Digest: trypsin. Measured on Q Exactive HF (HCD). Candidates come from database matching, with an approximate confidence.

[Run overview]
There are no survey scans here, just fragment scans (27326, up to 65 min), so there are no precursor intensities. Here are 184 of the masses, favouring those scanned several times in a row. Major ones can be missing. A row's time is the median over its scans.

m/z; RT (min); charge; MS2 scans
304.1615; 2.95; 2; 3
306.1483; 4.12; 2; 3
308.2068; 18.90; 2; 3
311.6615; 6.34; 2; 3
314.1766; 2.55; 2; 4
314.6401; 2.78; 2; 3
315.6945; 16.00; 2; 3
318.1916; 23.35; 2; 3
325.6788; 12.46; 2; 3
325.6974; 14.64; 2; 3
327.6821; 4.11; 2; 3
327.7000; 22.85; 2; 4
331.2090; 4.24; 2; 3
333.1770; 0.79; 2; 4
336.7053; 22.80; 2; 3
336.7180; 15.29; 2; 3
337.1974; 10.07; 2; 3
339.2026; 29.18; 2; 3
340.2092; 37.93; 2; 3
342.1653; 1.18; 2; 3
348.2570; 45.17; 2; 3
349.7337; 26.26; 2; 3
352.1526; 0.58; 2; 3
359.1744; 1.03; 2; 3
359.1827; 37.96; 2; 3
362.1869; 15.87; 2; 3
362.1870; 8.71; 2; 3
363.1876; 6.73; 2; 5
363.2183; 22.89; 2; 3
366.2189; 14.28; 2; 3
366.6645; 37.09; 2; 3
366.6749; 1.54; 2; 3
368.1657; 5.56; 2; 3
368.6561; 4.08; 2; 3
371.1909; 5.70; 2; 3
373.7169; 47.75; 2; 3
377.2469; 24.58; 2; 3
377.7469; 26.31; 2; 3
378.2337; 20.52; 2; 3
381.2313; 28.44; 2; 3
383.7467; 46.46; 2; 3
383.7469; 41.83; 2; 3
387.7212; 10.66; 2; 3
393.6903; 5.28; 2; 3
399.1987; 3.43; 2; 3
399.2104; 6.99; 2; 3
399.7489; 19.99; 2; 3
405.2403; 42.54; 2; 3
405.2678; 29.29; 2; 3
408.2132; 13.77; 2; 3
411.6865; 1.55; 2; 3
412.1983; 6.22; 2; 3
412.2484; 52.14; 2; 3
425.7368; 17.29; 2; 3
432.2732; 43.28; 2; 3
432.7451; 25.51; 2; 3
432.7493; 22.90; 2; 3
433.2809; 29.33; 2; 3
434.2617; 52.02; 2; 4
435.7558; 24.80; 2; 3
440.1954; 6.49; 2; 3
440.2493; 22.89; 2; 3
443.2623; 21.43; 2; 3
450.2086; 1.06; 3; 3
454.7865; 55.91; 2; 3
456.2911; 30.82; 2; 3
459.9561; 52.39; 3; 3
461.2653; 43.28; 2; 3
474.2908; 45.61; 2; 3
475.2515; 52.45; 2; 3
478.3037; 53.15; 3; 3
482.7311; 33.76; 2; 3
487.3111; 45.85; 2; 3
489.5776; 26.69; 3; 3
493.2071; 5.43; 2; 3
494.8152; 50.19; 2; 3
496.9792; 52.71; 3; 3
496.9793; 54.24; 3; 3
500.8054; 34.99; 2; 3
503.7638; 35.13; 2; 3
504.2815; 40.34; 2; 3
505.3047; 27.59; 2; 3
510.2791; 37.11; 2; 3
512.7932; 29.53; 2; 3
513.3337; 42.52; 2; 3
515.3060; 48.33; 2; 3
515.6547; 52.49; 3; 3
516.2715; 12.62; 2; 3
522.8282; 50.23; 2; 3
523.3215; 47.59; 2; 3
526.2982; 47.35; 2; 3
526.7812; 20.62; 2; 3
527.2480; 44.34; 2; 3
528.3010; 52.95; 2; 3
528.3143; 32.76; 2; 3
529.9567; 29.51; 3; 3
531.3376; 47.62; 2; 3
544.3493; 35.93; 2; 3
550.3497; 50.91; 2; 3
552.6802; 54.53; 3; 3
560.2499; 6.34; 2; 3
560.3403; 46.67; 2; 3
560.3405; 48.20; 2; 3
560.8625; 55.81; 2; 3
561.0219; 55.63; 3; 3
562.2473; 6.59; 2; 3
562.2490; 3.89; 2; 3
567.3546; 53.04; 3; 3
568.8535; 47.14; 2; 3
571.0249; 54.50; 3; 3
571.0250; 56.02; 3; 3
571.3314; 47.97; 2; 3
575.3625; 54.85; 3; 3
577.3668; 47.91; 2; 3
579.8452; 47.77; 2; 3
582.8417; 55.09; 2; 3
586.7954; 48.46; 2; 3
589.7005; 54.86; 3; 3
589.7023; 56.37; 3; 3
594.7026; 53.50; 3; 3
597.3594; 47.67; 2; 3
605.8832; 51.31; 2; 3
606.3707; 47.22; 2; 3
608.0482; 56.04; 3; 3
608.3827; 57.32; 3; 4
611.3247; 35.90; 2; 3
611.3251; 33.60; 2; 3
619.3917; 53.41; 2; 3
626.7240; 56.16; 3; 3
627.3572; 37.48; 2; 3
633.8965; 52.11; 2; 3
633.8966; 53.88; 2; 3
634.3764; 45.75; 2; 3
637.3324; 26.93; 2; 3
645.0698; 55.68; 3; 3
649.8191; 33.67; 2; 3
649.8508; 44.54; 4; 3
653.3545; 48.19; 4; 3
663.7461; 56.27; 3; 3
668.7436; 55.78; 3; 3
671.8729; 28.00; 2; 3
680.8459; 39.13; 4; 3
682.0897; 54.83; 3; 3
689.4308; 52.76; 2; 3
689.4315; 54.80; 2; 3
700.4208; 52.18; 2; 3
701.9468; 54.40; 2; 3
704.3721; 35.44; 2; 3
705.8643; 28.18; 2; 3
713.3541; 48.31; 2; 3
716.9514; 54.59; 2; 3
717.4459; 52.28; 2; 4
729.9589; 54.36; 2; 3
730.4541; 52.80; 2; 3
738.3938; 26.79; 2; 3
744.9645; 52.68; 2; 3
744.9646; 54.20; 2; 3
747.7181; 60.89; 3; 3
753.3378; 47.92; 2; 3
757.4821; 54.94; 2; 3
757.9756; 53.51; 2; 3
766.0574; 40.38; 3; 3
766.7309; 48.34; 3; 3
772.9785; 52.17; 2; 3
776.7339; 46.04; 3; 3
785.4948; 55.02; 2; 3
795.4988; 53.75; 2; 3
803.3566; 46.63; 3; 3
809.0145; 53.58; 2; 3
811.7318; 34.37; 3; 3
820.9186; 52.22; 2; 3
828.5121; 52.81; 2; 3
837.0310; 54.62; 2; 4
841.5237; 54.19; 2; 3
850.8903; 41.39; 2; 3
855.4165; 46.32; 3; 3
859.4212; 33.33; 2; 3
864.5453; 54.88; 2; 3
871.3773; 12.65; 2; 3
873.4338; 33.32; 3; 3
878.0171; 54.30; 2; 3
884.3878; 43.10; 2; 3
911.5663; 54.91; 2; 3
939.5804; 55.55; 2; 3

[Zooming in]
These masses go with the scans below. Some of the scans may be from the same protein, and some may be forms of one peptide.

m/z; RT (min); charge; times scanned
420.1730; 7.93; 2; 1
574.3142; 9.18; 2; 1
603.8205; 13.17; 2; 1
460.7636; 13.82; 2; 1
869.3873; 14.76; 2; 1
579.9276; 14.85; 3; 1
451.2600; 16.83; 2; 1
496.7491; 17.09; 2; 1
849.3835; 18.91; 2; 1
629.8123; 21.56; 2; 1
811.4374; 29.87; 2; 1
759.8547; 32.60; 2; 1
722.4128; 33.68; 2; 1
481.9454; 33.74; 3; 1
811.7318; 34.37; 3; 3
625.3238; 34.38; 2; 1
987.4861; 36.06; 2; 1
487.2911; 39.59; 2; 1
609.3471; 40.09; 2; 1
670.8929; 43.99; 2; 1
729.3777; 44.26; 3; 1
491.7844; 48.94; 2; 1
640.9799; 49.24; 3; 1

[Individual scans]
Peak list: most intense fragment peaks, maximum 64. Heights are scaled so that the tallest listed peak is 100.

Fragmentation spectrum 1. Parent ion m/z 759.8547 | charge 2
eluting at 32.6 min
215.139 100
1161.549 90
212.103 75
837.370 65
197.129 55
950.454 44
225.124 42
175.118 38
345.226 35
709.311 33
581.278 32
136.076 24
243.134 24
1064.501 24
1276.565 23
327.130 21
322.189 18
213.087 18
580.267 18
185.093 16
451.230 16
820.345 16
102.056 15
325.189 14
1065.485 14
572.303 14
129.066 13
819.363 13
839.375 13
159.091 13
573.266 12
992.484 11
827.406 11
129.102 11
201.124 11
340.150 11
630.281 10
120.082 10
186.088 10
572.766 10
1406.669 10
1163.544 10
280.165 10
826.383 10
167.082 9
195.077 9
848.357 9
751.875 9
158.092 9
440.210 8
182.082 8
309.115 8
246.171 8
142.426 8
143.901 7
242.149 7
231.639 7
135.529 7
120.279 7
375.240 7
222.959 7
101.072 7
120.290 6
Best candidate: EIDPNIQEEEFR
How sure: firm, 99%
Peak assignments:
175.118 y_1
322.189 y_2
451.230 y_3
580.267 y_4
709.311 y_5
837.370 y_6
950.454 y_7
1064.501 y_8
1161.549 y_9
581.278 y_9++
1276.565 y_10
243.134 b_2
158.092 y_1-NH3
819.363 y_6-H2O
820.345 y_6-NH3
572.766 y_9-NH3++
630.281 y_10-NH3++
225.124 b_2-H2O
340.150 b_3-H2O
102.056 a_1
215.139 a_2
185.093 internal-DP-CO
212.103 internal-PN
213.087 internal-DP
242.149 internal-IQ
325.189 internal-PNI
327.130 internal-DPN
440.210 internal-IDPN
101.072 Imm-Q
120.082 Imm-F
573.266 y_9-NH3++ iso1

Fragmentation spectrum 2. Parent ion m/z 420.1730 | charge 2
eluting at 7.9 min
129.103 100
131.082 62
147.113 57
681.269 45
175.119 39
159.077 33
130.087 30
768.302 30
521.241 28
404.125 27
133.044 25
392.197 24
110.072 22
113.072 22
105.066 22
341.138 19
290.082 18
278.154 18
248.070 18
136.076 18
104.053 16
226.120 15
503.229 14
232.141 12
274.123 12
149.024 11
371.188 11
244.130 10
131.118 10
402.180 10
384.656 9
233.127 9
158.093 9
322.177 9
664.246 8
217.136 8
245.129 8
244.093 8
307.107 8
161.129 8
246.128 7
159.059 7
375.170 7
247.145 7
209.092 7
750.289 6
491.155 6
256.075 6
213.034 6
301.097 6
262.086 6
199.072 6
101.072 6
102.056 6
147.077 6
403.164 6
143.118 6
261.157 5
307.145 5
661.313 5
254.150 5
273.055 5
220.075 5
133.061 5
Best candidate: ASC[Carbamidomethyl]ENMK
How sure: firm, 99%
Peak assignments:
147.113 y_1
278.154 y_2
392.197 y_3
521.241 y_4
681.269 y_5
341.138 y_5++
768.302 y_6
384.656 y_6++
159.077 b_2
129.103 y_1-H2O
130.087 y_1-NH3
375.170 y_3-NH3
503.229 y_4-H2O
664.246 y_5-NH3
750.289 y_6-H2O
301.097 b_3-H2O
131.082 a_2
220.075 internal-SC[Carbamidomethyl]-CO
244.093 internal-EN
248.070 internal-SC[Carbamidomethyl]
262.086 internal-C[Carbamidomethyl]E-CO
290.082 internal-C[Carbamidomethyl]E
404.125 internal-C[Carbamidomethyl]EN
491.155 internal-SC[Carbamidomethyl]EN
102.056 Imm-E
104.053 Imm-M
133.044 Imm-C(cam)

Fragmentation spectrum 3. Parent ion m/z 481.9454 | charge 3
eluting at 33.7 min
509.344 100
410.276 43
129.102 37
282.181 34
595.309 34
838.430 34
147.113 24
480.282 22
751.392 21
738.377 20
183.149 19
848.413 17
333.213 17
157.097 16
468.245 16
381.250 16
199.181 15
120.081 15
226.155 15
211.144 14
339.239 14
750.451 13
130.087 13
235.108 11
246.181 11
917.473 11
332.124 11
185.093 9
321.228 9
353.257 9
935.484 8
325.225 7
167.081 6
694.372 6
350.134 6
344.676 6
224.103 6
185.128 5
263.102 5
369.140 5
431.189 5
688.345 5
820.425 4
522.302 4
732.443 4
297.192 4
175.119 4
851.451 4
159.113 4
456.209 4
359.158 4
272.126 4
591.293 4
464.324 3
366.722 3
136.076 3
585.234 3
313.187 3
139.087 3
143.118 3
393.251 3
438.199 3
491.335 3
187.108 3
Best candidate: KPIAVPSGVDFSVK
How sure: firm, 99%
Peak assignments:
147.113 y_1
246.181 y_2
333.213 y_3
480.282 y_4
595.309 y_5
694.372 y_6
751.392 y_7
838.430 y_8
935.484 y_9
468.245 y_9++
226.155 b_2
339.239 b_3
410.276 b_4
509.344 b_5
750.451 b_8
129.102 y_1-H2O
130.087 y_1-NH3
820.425 y_8-H2O
917.473 y_9-H2O
321.228 b_3-H2O
393.251 b_4-NH3
491.335 b_5-H2O
732.443 b_8-H2O
366.722 b_8-H2O++
157.097 internal-GV
159.113 internal-SV-CO
167.081 internal-PS-H2O
183.149 internal-PI-CO
185.093 internal-PS
185.128 internal-IA
187.108 internal-SV
211.144 internal-PI
235.108 internal-FS
263.102 internal-DF
272.126 internal-GVD
282.181 internal-PIA
332.124 internal-DFS-H2O
350.134 internal-DFS
359.158 internal-SGVD
381.250 internal-PIAV
456.209 internal-PSGVD
120.081 Imm-F

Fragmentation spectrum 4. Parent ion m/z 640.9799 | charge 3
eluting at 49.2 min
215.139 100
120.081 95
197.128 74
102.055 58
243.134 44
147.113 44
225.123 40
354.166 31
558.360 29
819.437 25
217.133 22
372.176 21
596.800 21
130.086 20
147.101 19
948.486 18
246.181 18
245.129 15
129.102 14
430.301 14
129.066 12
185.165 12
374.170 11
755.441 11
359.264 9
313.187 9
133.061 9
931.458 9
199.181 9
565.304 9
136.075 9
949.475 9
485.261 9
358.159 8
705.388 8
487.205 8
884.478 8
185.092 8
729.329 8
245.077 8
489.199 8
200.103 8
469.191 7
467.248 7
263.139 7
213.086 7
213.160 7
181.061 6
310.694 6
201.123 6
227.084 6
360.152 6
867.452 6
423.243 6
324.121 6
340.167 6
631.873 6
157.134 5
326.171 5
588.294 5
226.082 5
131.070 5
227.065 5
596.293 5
Best candidate: EIELEDPFENM[Oxidation]GAALVK
How sure: firm, 99%
Peak assignments:
147.113 y_1
246.181 y_2
359.264 y_3
430.301 y_4
558.360 y_6
819.437 y_8
948.486 y_9
596.800 y_11++
243.134 b_2
372.176 b_3
485.261 b_4
729.329 b_6
129.102 y_1-H2O
130.086 y_1-NH3
755.441 y_8-CH4SO
884.478 y_9-CH4SO
931.458 y_9-NH3
588.294 y_11-NH3++
225.123 b_2-H2O
354.166 b_3-H2O
467.248 b_4-H2O
596.293 b_5-H2O
102.055 a_1
215.139 a_2
129.066 internal-GA
185.092 internal-DP-CO
185.165 internal-LV-CO
200.103 internal-GAA
213.086 internal-DP
213.160 internal-LV
217.133 internal-PF-CO
227.065 internal-ED-H2O
245.077 internal-ED
245.129 internal-PF
313.187 internal-GAAL
358.159 internal-LED
360.152 internal-DPF
374.170 internal-PFE
487.205 internal-ELED
489.199 internal-EDPF
120.081 Imm-F

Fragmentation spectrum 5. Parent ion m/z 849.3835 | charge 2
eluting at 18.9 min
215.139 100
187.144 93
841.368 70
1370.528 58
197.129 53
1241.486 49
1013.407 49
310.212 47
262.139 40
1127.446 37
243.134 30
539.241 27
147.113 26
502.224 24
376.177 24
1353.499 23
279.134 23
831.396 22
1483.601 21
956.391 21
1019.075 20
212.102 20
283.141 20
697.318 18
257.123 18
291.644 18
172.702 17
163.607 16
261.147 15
Best candidate: ITIENNGDGSGTYNDK
How sure: firm, 99%
Peak assignments:
147.113 y_1
262.139 y_2
376.177 y_3
539.241 y_4
697.318 y_6
841.368 y_8
956.391 y_9
1013.407 y_10
1127.446 y_11
1241.486 y_12
1370.528 y_13
1483.601 y_14
215.139 b_2
1353.499 y_13-NH3
197.129 b_2-H2O
310.212 b_3-H2O
187.144 a_2
243.134 internal-IE

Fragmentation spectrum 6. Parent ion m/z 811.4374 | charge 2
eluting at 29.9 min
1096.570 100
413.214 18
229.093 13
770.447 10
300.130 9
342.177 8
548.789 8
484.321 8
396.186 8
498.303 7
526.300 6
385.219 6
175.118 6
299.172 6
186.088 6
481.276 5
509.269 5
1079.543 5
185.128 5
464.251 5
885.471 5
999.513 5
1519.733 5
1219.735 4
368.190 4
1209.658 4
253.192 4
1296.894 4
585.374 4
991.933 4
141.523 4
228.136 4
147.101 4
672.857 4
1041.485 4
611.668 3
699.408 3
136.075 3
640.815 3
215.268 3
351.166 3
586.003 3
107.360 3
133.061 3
Best candidate: IANNLPNDANTPLVR
How sure: firm, 99%
Peak assignments:
175.118 y_1
484.321 y_4
585.374 y_5
699.408 y_6
770.447 y_7
885.471 y_8
999.513 y_9
1096.570 y_10
548.789 y_10++
1209.658 y_11
185.128 b_2
299.172 b_3
413.214 b_4
526.300 b_5
1079.543 y_10-NH3
396.186 b_4-NH3
509.269 b_5-NH3
385.219 a_4
498.303 a_5
186.088 internal-AN
228.136 internal-NL
229.093 internal-NN
300.130 internal-ANN
342.177 internal-NNL

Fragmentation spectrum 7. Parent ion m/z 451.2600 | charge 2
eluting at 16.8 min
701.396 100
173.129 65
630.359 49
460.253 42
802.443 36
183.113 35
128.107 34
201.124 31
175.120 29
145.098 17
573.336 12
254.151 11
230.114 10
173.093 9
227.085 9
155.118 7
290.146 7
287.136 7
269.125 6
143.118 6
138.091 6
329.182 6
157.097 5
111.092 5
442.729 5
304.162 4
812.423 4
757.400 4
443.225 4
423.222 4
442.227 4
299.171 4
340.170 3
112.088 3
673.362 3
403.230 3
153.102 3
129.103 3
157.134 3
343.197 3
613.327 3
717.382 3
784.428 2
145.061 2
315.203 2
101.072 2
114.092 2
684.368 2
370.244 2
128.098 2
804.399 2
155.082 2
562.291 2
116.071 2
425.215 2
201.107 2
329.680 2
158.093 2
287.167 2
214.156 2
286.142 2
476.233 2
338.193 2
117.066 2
Best candidate: VTAGIGVER
How sure: firm, 99%
Peak assignments:
175.120 y_1
304.162 y_2
403.230 y_3
460.253 y_4
573.336 y_5
630.359 y_6
701.396 y_7
802.443 y_8
201.124 b_2
329.182 b_4
158.093 y_1-NH3
287.136 y_2-NH3
443.225 y_4-NH3
613.327 y_6-NH3
684.368 y_7-NH3
784.428 y_8-H2O
183.113 b_2-H2O
254.151 b_3-H2O
173.129 a_2
129.103 internal-GV-CO
145.098 internal-TA-CO
155.082 internal-TA-H2O
157.097 internal-GV
173.093 internal-TA
230.114 internal-TAG
286.142 internal-GVE
299.171 internal-AGIG
343.197 internal-TAGI
112.088 Imm-R-NH3

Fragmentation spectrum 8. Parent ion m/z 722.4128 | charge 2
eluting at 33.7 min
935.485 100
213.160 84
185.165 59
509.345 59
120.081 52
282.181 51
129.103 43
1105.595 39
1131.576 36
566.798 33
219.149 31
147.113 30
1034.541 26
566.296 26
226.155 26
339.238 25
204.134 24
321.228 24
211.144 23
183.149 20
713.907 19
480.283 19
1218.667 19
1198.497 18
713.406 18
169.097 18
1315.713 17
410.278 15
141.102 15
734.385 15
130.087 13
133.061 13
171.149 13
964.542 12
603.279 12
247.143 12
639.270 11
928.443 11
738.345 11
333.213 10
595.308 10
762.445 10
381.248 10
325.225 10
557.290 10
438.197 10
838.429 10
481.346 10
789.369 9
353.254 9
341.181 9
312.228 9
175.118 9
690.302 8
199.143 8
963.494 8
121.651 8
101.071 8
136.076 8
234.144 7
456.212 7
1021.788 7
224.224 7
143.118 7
The same neutral mass as scan 3, in a different charge state and at about the same time. Recurring here: that scan's b_4, b_5, y_1, y_3, y_4, y_5, y_8 and y_9.
Best candidate: KPIAVPSGVDFSVK
How sure: firm, 99%
Peak assignments:
147.113 y_1
333.213 y_3
480.283 y_4
595.308 y_5
838.429 y_8
935.485 y_9
1034.541 y_10
1105.595 y_11
1218.667 y_12
1315.713 y_13
226.155 b_2
339.238 b_3
410.278 b_4
509.345 b_5
964.542 b_10
129.103 y_1-H2O
130.087 y_1-NH3
321.228 b_3-H2O
481.346 a_5
713.406 precursor-H2O++
713.907 precursor-NH3++
183.149 internal-PI-CO
211.144 internal-PI
282.181 internal-PIA
341.181 internal-VPSG
381.248 internal-PIAV
456.212 internal-PSGVD
603.279 internal-PSGVDF
120.081 Imm-F

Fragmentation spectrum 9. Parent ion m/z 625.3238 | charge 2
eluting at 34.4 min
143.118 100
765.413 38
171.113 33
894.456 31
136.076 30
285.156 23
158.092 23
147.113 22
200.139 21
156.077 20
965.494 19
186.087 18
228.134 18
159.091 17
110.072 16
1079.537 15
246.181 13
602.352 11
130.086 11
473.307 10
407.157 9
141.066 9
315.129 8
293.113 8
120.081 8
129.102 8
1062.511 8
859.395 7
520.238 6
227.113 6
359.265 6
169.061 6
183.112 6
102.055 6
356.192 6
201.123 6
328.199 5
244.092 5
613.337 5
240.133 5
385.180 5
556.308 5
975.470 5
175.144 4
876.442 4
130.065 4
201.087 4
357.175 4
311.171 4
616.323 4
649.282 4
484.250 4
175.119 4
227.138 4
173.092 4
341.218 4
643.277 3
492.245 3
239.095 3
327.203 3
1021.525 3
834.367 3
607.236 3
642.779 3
Best candidate: GLNAEYENLVK
How sure: firm, 99%
Peak assignments:
147.113 y_1
246.181 y_2
359.265 y_3
473.307 y_4
602.352 y_5
765.413 y_6
894.456 y_7
965.494 y_8
1079.537 y_9
171.113 b_2
285.156 b_3
356.192 b_4
129.102 y_1-H2O
130.086 y_1-NH3
876.442 y_7-H2O
1062.511 y_9-NH3
143.118 a_2
328.199 a_4
616.323 precursor-H2O++
158.092 internal-NA-CO
173.092 internal-AE-CO
186.087 internal-NA
200.139 internal-LN-CO
201.087 internal-AE
228.134 internal-LN
244.092 internal-EN
293.113 internal-EY
315.129 internal-NAE
327.203 internal-NLV
357.175 internal-ENL
407.157 internal-YEN
520.238 internal-YENL
102.055 Imm-E
136.076 Imm-Y

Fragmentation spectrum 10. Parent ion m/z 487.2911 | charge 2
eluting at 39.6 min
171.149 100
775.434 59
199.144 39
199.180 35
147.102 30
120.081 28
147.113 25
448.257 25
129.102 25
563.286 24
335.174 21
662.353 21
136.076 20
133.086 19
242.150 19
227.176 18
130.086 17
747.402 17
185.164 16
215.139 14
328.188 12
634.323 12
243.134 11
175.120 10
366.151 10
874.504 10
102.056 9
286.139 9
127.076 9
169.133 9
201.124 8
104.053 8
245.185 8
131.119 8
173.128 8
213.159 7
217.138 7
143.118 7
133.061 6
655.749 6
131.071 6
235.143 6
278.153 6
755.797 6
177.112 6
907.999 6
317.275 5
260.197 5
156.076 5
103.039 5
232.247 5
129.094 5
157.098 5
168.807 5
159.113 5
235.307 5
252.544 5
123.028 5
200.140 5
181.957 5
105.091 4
Best candidate: VVLVDLGMK
How sure: firm, 99%
Peak assignments:
147.113 y_1
278.153 y_2
335.174 y_3
448.257 y_4
563.286 y_5
662.353 y_6
775.434 y_7
874.504 y_8
199.144 b_2
129.102 y_1-H2O
130.086 y_1-NH3
171.149 a_2
185.164 internal-VL-CO
213.159 internal-VL
286.139 internal-DLG
328.188 internal-LVD
104.053 Imm-M

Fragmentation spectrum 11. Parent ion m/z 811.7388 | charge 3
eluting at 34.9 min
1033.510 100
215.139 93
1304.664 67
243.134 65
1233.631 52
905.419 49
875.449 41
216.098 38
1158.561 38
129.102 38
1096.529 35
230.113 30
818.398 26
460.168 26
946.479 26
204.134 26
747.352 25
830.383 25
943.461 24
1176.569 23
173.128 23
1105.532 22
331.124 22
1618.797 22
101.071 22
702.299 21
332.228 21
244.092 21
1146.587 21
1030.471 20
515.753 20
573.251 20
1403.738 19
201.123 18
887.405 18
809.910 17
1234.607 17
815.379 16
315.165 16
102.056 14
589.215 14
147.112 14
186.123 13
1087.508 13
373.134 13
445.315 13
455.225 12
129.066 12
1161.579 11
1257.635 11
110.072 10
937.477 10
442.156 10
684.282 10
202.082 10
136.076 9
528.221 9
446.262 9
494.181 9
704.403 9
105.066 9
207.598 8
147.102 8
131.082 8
Best candidate: no confident match

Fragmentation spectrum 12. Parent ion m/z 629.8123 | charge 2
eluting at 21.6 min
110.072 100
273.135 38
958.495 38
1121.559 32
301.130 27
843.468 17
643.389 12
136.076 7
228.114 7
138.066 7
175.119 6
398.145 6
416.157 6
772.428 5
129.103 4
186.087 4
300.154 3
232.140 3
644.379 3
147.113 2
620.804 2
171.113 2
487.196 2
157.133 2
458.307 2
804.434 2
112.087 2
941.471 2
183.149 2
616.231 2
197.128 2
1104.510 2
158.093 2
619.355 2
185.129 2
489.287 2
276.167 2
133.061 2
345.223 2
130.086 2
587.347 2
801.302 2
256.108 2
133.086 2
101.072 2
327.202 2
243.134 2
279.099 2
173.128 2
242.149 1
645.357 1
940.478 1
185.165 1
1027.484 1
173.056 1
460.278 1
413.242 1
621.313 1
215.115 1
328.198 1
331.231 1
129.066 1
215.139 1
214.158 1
Best candidate: HYDAEGQILGR
How sure: firm, 99%
Peak assignments:
175.119 y_1
232.140 y_2
345.223 y_3
458.307 y_4
643.389 y_6
772.428 y_7
843.468 y_8
958.495 y_9
1121.559 y_10
301.130 b_2
416.157 b_3
487.196 b_4
616.231 b_5
1027.484 b_9
158.093 y_1-NH3
215.115 y_2-NH3
328.198 y_3-NH3
940.478 y_9-H2O
941.471 y_9-NH3
398.145 b_3-H2O
273.135 a_2
620.804 precursor-H2O++
171.113 internal-LG
186.087 internal-GQ
242.149 internal-QI
279.099 internal-YD
101.072 Imm-Q
110.072 Imm-H
112.087 Imm-R-NH3
136.076 Imm-Y

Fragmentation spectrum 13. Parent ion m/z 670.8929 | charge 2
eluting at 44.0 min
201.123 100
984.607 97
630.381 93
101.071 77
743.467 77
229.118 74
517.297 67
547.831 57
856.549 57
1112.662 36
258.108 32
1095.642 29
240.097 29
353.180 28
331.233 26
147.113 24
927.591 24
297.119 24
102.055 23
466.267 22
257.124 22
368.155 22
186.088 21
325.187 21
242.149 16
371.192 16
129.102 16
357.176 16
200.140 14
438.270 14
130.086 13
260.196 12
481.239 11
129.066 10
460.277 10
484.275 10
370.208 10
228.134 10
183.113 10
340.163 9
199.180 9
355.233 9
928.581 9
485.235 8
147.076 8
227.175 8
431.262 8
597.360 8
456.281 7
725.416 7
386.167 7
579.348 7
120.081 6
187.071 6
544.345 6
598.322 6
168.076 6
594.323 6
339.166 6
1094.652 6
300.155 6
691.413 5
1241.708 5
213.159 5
Best candidate: VEQGALILGEALK
How sure: firm, 99%
Peak assignments:
147.113 y_1
260.196 y_2
331.233 y_3
460.277 y_4
517.297 y_5
630.381 y_6
743.467 y_7
856.549 y_8
927.591 y_9
984.607 y_10
1112.662 y_11
1241.708 y_12
229.118 b_2
357.176 b_3
485.235 b_5
598.322 b_6
129.102 y_1-H2O
130.086 y_1-NH3
1094.652 y_11-H2O
1095.642 y_11-NH3
547.831 y_11-H2O++
339.166 b_3-H2O
201.123 a_2
129.066 internal-GA
186.088 internal-QG
187.071 internal-GE
199.180 internal-LI-CO
227.175 internal-LI
240.097 internal-EQ-H2O
242.149 internal-GAL
257.124 internal-QGA
258.108 internal-EQ
300.155 internal-LGE
355.233 internal-GALI
370.208 internal-QGAL
371.192 internal-LGEA
386.167 internal-EQGA
101.071 Imm-Q
102.055 Imm-E

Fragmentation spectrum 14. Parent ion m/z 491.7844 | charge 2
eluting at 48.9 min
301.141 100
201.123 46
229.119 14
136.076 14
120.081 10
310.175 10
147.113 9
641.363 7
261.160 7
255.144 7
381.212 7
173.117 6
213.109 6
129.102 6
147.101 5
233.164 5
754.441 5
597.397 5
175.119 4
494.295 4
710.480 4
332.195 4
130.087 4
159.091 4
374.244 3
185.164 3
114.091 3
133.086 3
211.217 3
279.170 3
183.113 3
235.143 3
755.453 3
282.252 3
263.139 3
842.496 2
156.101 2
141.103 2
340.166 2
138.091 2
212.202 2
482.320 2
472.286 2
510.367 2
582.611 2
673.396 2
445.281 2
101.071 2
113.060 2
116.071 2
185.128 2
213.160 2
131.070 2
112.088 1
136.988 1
Best candidate: DLLFIAYK
How sure: good, 95%
Peak assignments:
147.113 y_1
310.175 y_2
381.212 y_3
494.295 y_4
641.363 y_5
754.441 y_6
229.119 b_2
673.396 b_6
129.102 y_1-H2O
130.087 y_1-NH3
201.123 a_2
332.195 internal-FIA
374.244 internal-LLF
445.281 internal-LFIA
120.081 Imm-F
136.076 Imm-Y

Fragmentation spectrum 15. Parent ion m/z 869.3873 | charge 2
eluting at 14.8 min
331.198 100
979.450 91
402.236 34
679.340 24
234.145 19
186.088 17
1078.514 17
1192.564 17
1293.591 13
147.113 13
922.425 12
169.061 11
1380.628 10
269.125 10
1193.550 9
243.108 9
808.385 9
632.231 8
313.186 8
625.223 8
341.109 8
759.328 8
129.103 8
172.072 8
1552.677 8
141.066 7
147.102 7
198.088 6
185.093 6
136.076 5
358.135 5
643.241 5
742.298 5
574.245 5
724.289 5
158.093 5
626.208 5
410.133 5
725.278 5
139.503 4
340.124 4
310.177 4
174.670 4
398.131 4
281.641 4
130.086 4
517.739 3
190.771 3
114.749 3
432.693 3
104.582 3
Best candidate: ANGDSTNVGNEGGYAPSK
How sure: firm, 99%
Peak assignments:
147.113 y_1
234.145 y_2
331.198 y_3
402.236 y_4
679.340 y_7
808.385 y_8
922.425 y_9
979.450 y_10
1078.514 y_11
1192.564 y_12
1293.591 y_13
1380.628 y_14
1552.677 y_16
186.088 b_2
243.108 b_3
358.135 b_4
759.328 b_8
129.103 y_1-H2O
130.086 y_1-NH3
313.186 y_3-H2O
169.061 b_2-NH3
340.124 b_4-H2O
341.109 b_4-NH3
643.241 b_7-NH3
742.298 b_8-NH3
158.093 a_2
172.072 internal-NG
185.093 internal-PS
136.076 Imm-Y

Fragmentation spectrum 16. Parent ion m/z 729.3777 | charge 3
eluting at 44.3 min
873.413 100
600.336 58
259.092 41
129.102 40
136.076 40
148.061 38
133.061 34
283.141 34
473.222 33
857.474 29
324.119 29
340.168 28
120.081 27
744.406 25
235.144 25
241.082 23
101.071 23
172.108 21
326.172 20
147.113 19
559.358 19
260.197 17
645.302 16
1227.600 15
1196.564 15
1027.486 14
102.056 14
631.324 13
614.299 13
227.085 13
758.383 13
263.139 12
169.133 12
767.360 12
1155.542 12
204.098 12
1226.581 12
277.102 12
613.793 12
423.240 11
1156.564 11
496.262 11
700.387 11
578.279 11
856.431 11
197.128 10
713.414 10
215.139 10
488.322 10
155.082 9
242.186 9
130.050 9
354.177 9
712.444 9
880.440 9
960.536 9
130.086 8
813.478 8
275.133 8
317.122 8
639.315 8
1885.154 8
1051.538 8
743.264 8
Best candidate: MIREDIDPGQAFIKVPVEE
How sure: firm, 99%
Peak assignments:
148.061 y_1
277.102 y_2
473.222 y_4
700.387 y_6
813.478 y_7
960.536 y_8
645.302 b_5
758.383 b_6
873.413 b_7
1027.486 b_9
1155.542 b_10
578.279 b_10++
1226.581 b_11
613.793 b_11++
130.050 y_1-H2O
259.092 y_2-H2O
283.141 internal-PGQ
326.172 internal-IDP
354.177 internal-PGQA
488.322 internal-FIKV
101.071 Imm-Q
102.056 Imm-E
120.081 Imm-F
614.299 b_11++ iso1

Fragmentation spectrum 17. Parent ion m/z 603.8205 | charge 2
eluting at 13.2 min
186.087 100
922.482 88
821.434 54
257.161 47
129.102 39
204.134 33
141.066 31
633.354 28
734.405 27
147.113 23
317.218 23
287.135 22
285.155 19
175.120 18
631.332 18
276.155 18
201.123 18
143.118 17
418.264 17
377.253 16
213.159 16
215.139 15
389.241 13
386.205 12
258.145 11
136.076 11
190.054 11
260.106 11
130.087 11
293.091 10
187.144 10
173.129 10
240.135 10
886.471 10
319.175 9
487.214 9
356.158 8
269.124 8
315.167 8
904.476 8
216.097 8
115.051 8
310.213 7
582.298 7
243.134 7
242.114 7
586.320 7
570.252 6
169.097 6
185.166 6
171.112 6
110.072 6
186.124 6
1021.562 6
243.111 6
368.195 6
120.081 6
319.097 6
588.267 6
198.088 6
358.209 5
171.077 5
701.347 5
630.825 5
Best candidate: GGAVTSTGSATIGK
How sure: firm, 99%
Peak assignments:
147.113 y_1
204.134 y_2
317.218 y_3
418.264 y_4
633.354 y_7
734.405 y_8
821.434 y_9
922.482 y_10
1021.562 y_11
115.051 b_2
186.087 b_3
285.155 b_4
386.205 b_5
129.102 y_1-H2O
130.087 y_1-NH3
186.124 y_2-H2O
904.476 y_10-H2O
368.195 b_5-H2O
257.161 a_4
358.209 a_5
143.118 internal-AV-CO
171.112 internal-AV
173.129 internal-VT-CO
187.144 internal-TI-CO
198.088 internal-GSA-H2O
201.123 internal-VT
215.139 internal-TI
216.097 internal-GSA

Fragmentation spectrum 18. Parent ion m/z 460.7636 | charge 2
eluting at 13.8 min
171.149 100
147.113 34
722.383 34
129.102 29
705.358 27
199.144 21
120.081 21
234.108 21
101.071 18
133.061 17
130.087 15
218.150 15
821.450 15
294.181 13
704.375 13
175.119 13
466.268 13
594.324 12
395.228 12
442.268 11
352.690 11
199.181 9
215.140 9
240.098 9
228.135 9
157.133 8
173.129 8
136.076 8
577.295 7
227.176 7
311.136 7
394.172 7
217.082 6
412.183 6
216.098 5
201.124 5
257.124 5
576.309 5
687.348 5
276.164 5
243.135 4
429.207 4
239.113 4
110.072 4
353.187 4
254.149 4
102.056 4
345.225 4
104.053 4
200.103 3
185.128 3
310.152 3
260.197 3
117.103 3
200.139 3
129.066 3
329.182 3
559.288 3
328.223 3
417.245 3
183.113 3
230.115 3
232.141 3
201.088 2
Best candidate: VVQQATFK
How sure: firm, 99%
Peak assignments:
147.113 y_1
294.181 y_2
395.228 y_3
466.268 y_4
594.324 y_5
722.383 y_6
821.450 y_7
199.144 b_2
129.102 y_1-H2O
130.087 y_1-NH3
576.309 y_5-H2O
577.295 y_5-NH3
704.375 y_6-H2O
705.358 y_6-NH3
352.690 y_6-H2O++
171.149 a_2
200.103 internal-QA
200.139 internal-VQ-CO
228.135 internal-VQ
257.124 internal-QQ
429.207 internal-QQAT
101.071 Imm-Q
120.081 Imm-F

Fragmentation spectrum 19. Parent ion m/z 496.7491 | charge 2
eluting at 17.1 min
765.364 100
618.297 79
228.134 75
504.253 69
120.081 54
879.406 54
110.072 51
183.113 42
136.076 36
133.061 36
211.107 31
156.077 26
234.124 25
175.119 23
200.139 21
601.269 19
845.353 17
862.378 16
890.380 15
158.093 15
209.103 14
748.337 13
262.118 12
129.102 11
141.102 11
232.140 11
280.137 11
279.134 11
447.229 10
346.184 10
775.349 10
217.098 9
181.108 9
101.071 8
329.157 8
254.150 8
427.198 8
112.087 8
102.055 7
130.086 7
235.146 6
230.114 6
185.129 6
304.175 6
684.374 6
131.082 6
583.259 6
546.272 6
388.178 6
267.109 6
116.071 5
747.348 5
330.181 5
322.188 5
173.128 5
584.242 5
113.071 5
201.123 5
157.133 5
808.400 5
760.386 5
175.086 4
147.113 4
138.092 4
Best candidate: INFNGTNGR
How sure: firm, 99%
Peak assignments:
175.119 y_1
232.140 y_2
346.184 y_3
447.229 y_4
504.253 y_5
618.297 y_6
765.364 y_7
879.406 y_8
228.134 b_2
546.272 b_5
158.093 y_1-NH3
329.157 y_3-NH3
601.269 y_6-NH3
747.348 y_7-H2O
748.337 y_7-NH3
862.378 y_8-NH3
211.107 b_2-NH3
200.139 a_2
234.124 internal-NF-CO
262.118 internal-NF
112.087 Imm-R-NH3
120.081 Imm-F

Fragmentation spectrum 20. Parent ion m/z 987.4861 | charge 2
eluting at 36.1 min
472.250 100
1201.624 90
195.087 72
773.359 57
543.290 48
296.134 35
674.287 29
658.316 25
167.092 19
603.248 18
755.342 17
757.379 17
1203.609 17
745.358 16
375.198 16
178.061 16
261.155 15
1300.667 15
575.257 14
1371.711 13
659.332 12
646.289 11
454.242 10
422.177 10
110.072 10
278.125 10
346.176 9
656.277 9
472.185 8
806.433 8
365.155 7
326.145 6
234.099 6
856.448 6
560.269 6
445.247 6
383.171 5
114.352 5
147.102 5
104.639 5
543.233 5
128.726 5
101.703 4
Best candidate: GHTSGYAVPTFVVDAPGGGGK
How sure: firm, 99%
Peak assignments:
261.155 y_3
375.198 y_5
472.250 y_6
543.290 y_7
658.316 y_8
757.379 y_9
856.448 y_10
1201.624 y_13
1300.667 y_14
1371.711 y_15
195.087 b_2
296.134 b_3
383.171 b_4
603.248 b_6
674.287 b_7
773.359 b_8
278.125 b_3-H2O
365.155 b_4-H2O
422.177 b_5-H2O
656.277 b_7-H2O
755.342 b_8-H2O
167.092 a_2
575.257 a_6
646.289 a_7
745.358 a_8
326.145 internal-HTS
346.176 internal-PTF
445.247 internal-VPTF
110.072 Imm-H

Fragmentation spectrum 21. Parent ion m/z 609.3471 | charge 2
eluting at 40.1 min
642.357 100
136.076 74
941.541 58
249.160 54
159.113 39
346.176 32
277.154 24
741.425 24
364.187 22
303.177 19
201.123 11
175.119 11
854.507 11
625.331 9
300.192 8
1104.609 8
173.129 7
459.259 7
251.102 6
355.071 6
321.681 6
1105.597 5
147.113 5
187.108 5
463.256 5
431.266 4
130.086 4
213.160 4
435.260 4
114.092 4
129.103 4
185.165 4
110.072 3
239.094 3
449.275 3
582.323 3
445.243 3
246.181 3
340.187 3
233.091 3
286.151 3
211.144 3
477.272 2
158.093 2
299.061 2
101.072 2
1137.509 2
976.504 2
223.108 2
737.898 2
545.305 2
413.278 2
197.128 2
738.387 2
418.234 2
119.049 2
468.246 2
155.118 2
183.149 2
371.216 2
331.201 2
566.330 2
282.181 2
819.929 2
Best candidate: IYSLVPLEQR
How sure: firm, 99%
Peak assignments:
175.119 y_1
303.177 y_2
545.305 y_4
642.357 y_5
321.681 y_5++
741.425 y_6
371.216 y_6++
854.507 y_7
941.541 y_8
1104.609 y_9
277.154 b_2
364.187 b_3
477.272 b_4
158.093 y_1-NH3
286.151 y_2-NH3
625.331 y_5-NH3
346.176 b_3-H2O
459.259 b_4-H2O
249.160 a_2
449.275 a_4
173.129 internal-SL-CO
183.149 internal-PL-CO
185.165 internal-LV-CO
197.128 internal-VP
201.123 internal-SL
211.144 internal-PL
213.160 internal-LV
223.108 internal-YS-CO
233.091 internal-YS-H2O
251.102 internal-YS
282.181 internal-SLV-H2O
300.192 internal-SLV
340.187 internal-PLE
463.256 internal-YSLV
468.246 internal-PLEQ
101.072 Imm-Q
136.076 Imm-Y

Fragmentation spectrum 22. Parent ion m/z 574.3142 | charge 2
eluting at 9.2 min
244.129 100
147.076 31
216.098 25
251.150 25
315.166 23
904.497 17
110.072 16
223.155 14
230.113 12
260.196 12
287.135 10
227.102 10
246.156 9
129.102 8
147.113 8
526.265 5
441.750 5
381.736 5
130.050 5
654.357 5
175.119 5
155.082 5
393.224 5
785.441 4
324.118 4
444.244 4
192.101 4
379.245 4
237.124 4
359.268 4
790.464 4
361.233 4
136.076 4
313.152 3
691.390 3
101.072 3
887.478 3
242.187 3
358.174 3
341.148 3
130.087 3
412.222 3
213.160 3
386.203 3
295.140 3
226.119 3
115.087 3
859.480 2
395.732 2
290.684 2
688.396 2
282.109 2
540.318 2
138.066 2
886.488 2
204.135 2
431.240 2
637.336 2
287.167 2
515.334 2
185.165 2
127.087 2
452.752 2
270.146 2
Best candidate: HLKPSQVNPQ
How sure: firm, 99%
Peak assignments:
147.076 y_1
244.129 y_2
358.174 y_3
251.150 b_2
379.245 b_3
691.390 b_6
790.464 b_7
395.732 b_7++
904.497 b_8
452.752 b_8++
130.050 y_1-NH3
226.119 y_2-H2O
227.102 y_2-NH3
341.148 y_3-NH3
361.233 b_3-H2O
886.488 b_8-H2O
887.478 b_8-NH3
444.244 b_8-NH3++
223.155 a_2
216.098 internal-SQ
242.187 internal-LK
295.140 internal-PSQ-H2O
313.152 internal-PSQ
315.166 internal-SQV
412.222 internal-PSQV
526.265 internal-PSQVN
101.072 Imm-Q
110.072 Imm-H

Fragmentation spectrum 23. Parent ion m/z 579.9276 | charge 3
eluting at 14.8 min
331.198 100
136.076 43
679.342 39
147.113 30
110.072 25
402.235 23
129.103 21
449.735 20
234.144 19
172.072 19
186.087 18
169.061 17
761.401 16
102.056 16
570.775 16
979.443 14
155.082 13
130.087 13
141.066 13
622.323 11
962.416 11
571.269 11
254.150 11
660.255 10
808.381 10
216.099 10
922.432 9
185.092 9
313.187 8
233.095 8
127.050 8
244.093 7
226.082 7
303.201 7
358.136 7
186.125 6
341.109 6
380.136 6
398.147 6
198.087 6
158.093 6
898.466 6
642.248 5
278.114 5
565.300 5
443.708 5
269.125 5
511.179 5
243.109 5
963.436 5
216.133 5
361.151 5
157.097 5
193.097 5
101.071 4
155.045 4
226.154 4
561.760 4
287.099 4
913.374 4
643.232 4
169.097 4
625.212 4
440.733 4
The same neutral mass as scan 15, at another charge and at about the same time. Recurring here: scan 15's y_1, y_2, y_3, y_4, y_7, y_8, y_9 and y_10.
Best candidate: ANGDSTNVGNEGGYAPSK
How sure: firm, 99%
Peak assignments:
147.113 y_1
234.144 y_2
331.198 y_3
402.235 y_4
565.300 y_5
622.323 y_6
679.342 y_7
808.381 y_8
922.432 y_9
979.443 y_10
186.087 b_2
243.109 b_3
358.136 b_4
660.255 b_7
129.103 y_1-H2O
130.087 y_1-NH3
216.133 y_2-H2O
313.187 y_3-H2O
157.097 y_3-H2O++
962.416 y_10-NH3
169.061 b_2-NH3
226.082 b_3-NH3
341.109 b_4-NH3
642.248 b_7-H2O
643.232 b_7-NH3
913.374 b_10-NH3
158.093 a_2
169.097 internal-AP
172.072 internal-NG
185.092 internal-PS
198.087 internal-TN-H2O
216.099 internal-TN
244.093 internal-NE
278.114 internal-GGY
287.099 internal-NGD
102.056 Imm-E
136.076 Imm-Y

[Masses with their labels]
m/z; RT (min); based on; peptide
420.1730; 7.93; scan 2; ASC[Carbamidomethyl]ENMK
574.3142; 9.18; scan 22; HLKPSQVNPQ
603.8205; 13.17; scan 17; GGAVTSTGSATIGK
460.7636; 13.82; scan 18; VVQQATFK
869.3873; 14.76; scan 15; ANGDSTNVGNEGGYAPSK
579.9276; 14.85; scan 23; ANGDSTNVGNEGGYAPSK
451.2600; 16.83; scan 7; VTAGIGVER
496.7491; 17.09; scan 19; INFNGTNGR
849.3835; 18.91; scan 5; ITIENNGDGSGTYNDK
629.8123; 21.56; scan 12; HYDAEGQILGR
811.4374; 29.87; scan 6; IANNLPNDANTPLVR
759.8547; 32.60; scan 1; EIDPNIQEEEFR
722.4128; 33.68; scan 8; KPIAVPSGVDFSVK
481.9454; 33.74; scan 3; KPIAVPSGVDFSVK
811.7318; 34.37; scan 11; unknown
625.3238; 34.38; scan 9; GLNAEYENLVK
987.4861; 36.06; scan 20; GHTSGYAVPTFVVDAPGGGGK
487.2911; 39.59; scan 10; VVLVDLGMK
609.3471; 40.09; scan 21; IYSLVPLEQR
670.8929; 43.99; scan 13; VEQGALILGEALK
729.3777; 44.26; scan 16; MIREDIDPGQAFIKVPVEE
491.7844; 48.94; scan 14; DLLFIAYK
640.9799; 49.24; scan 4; EIELEDPFENM[Oxidation]GAALVK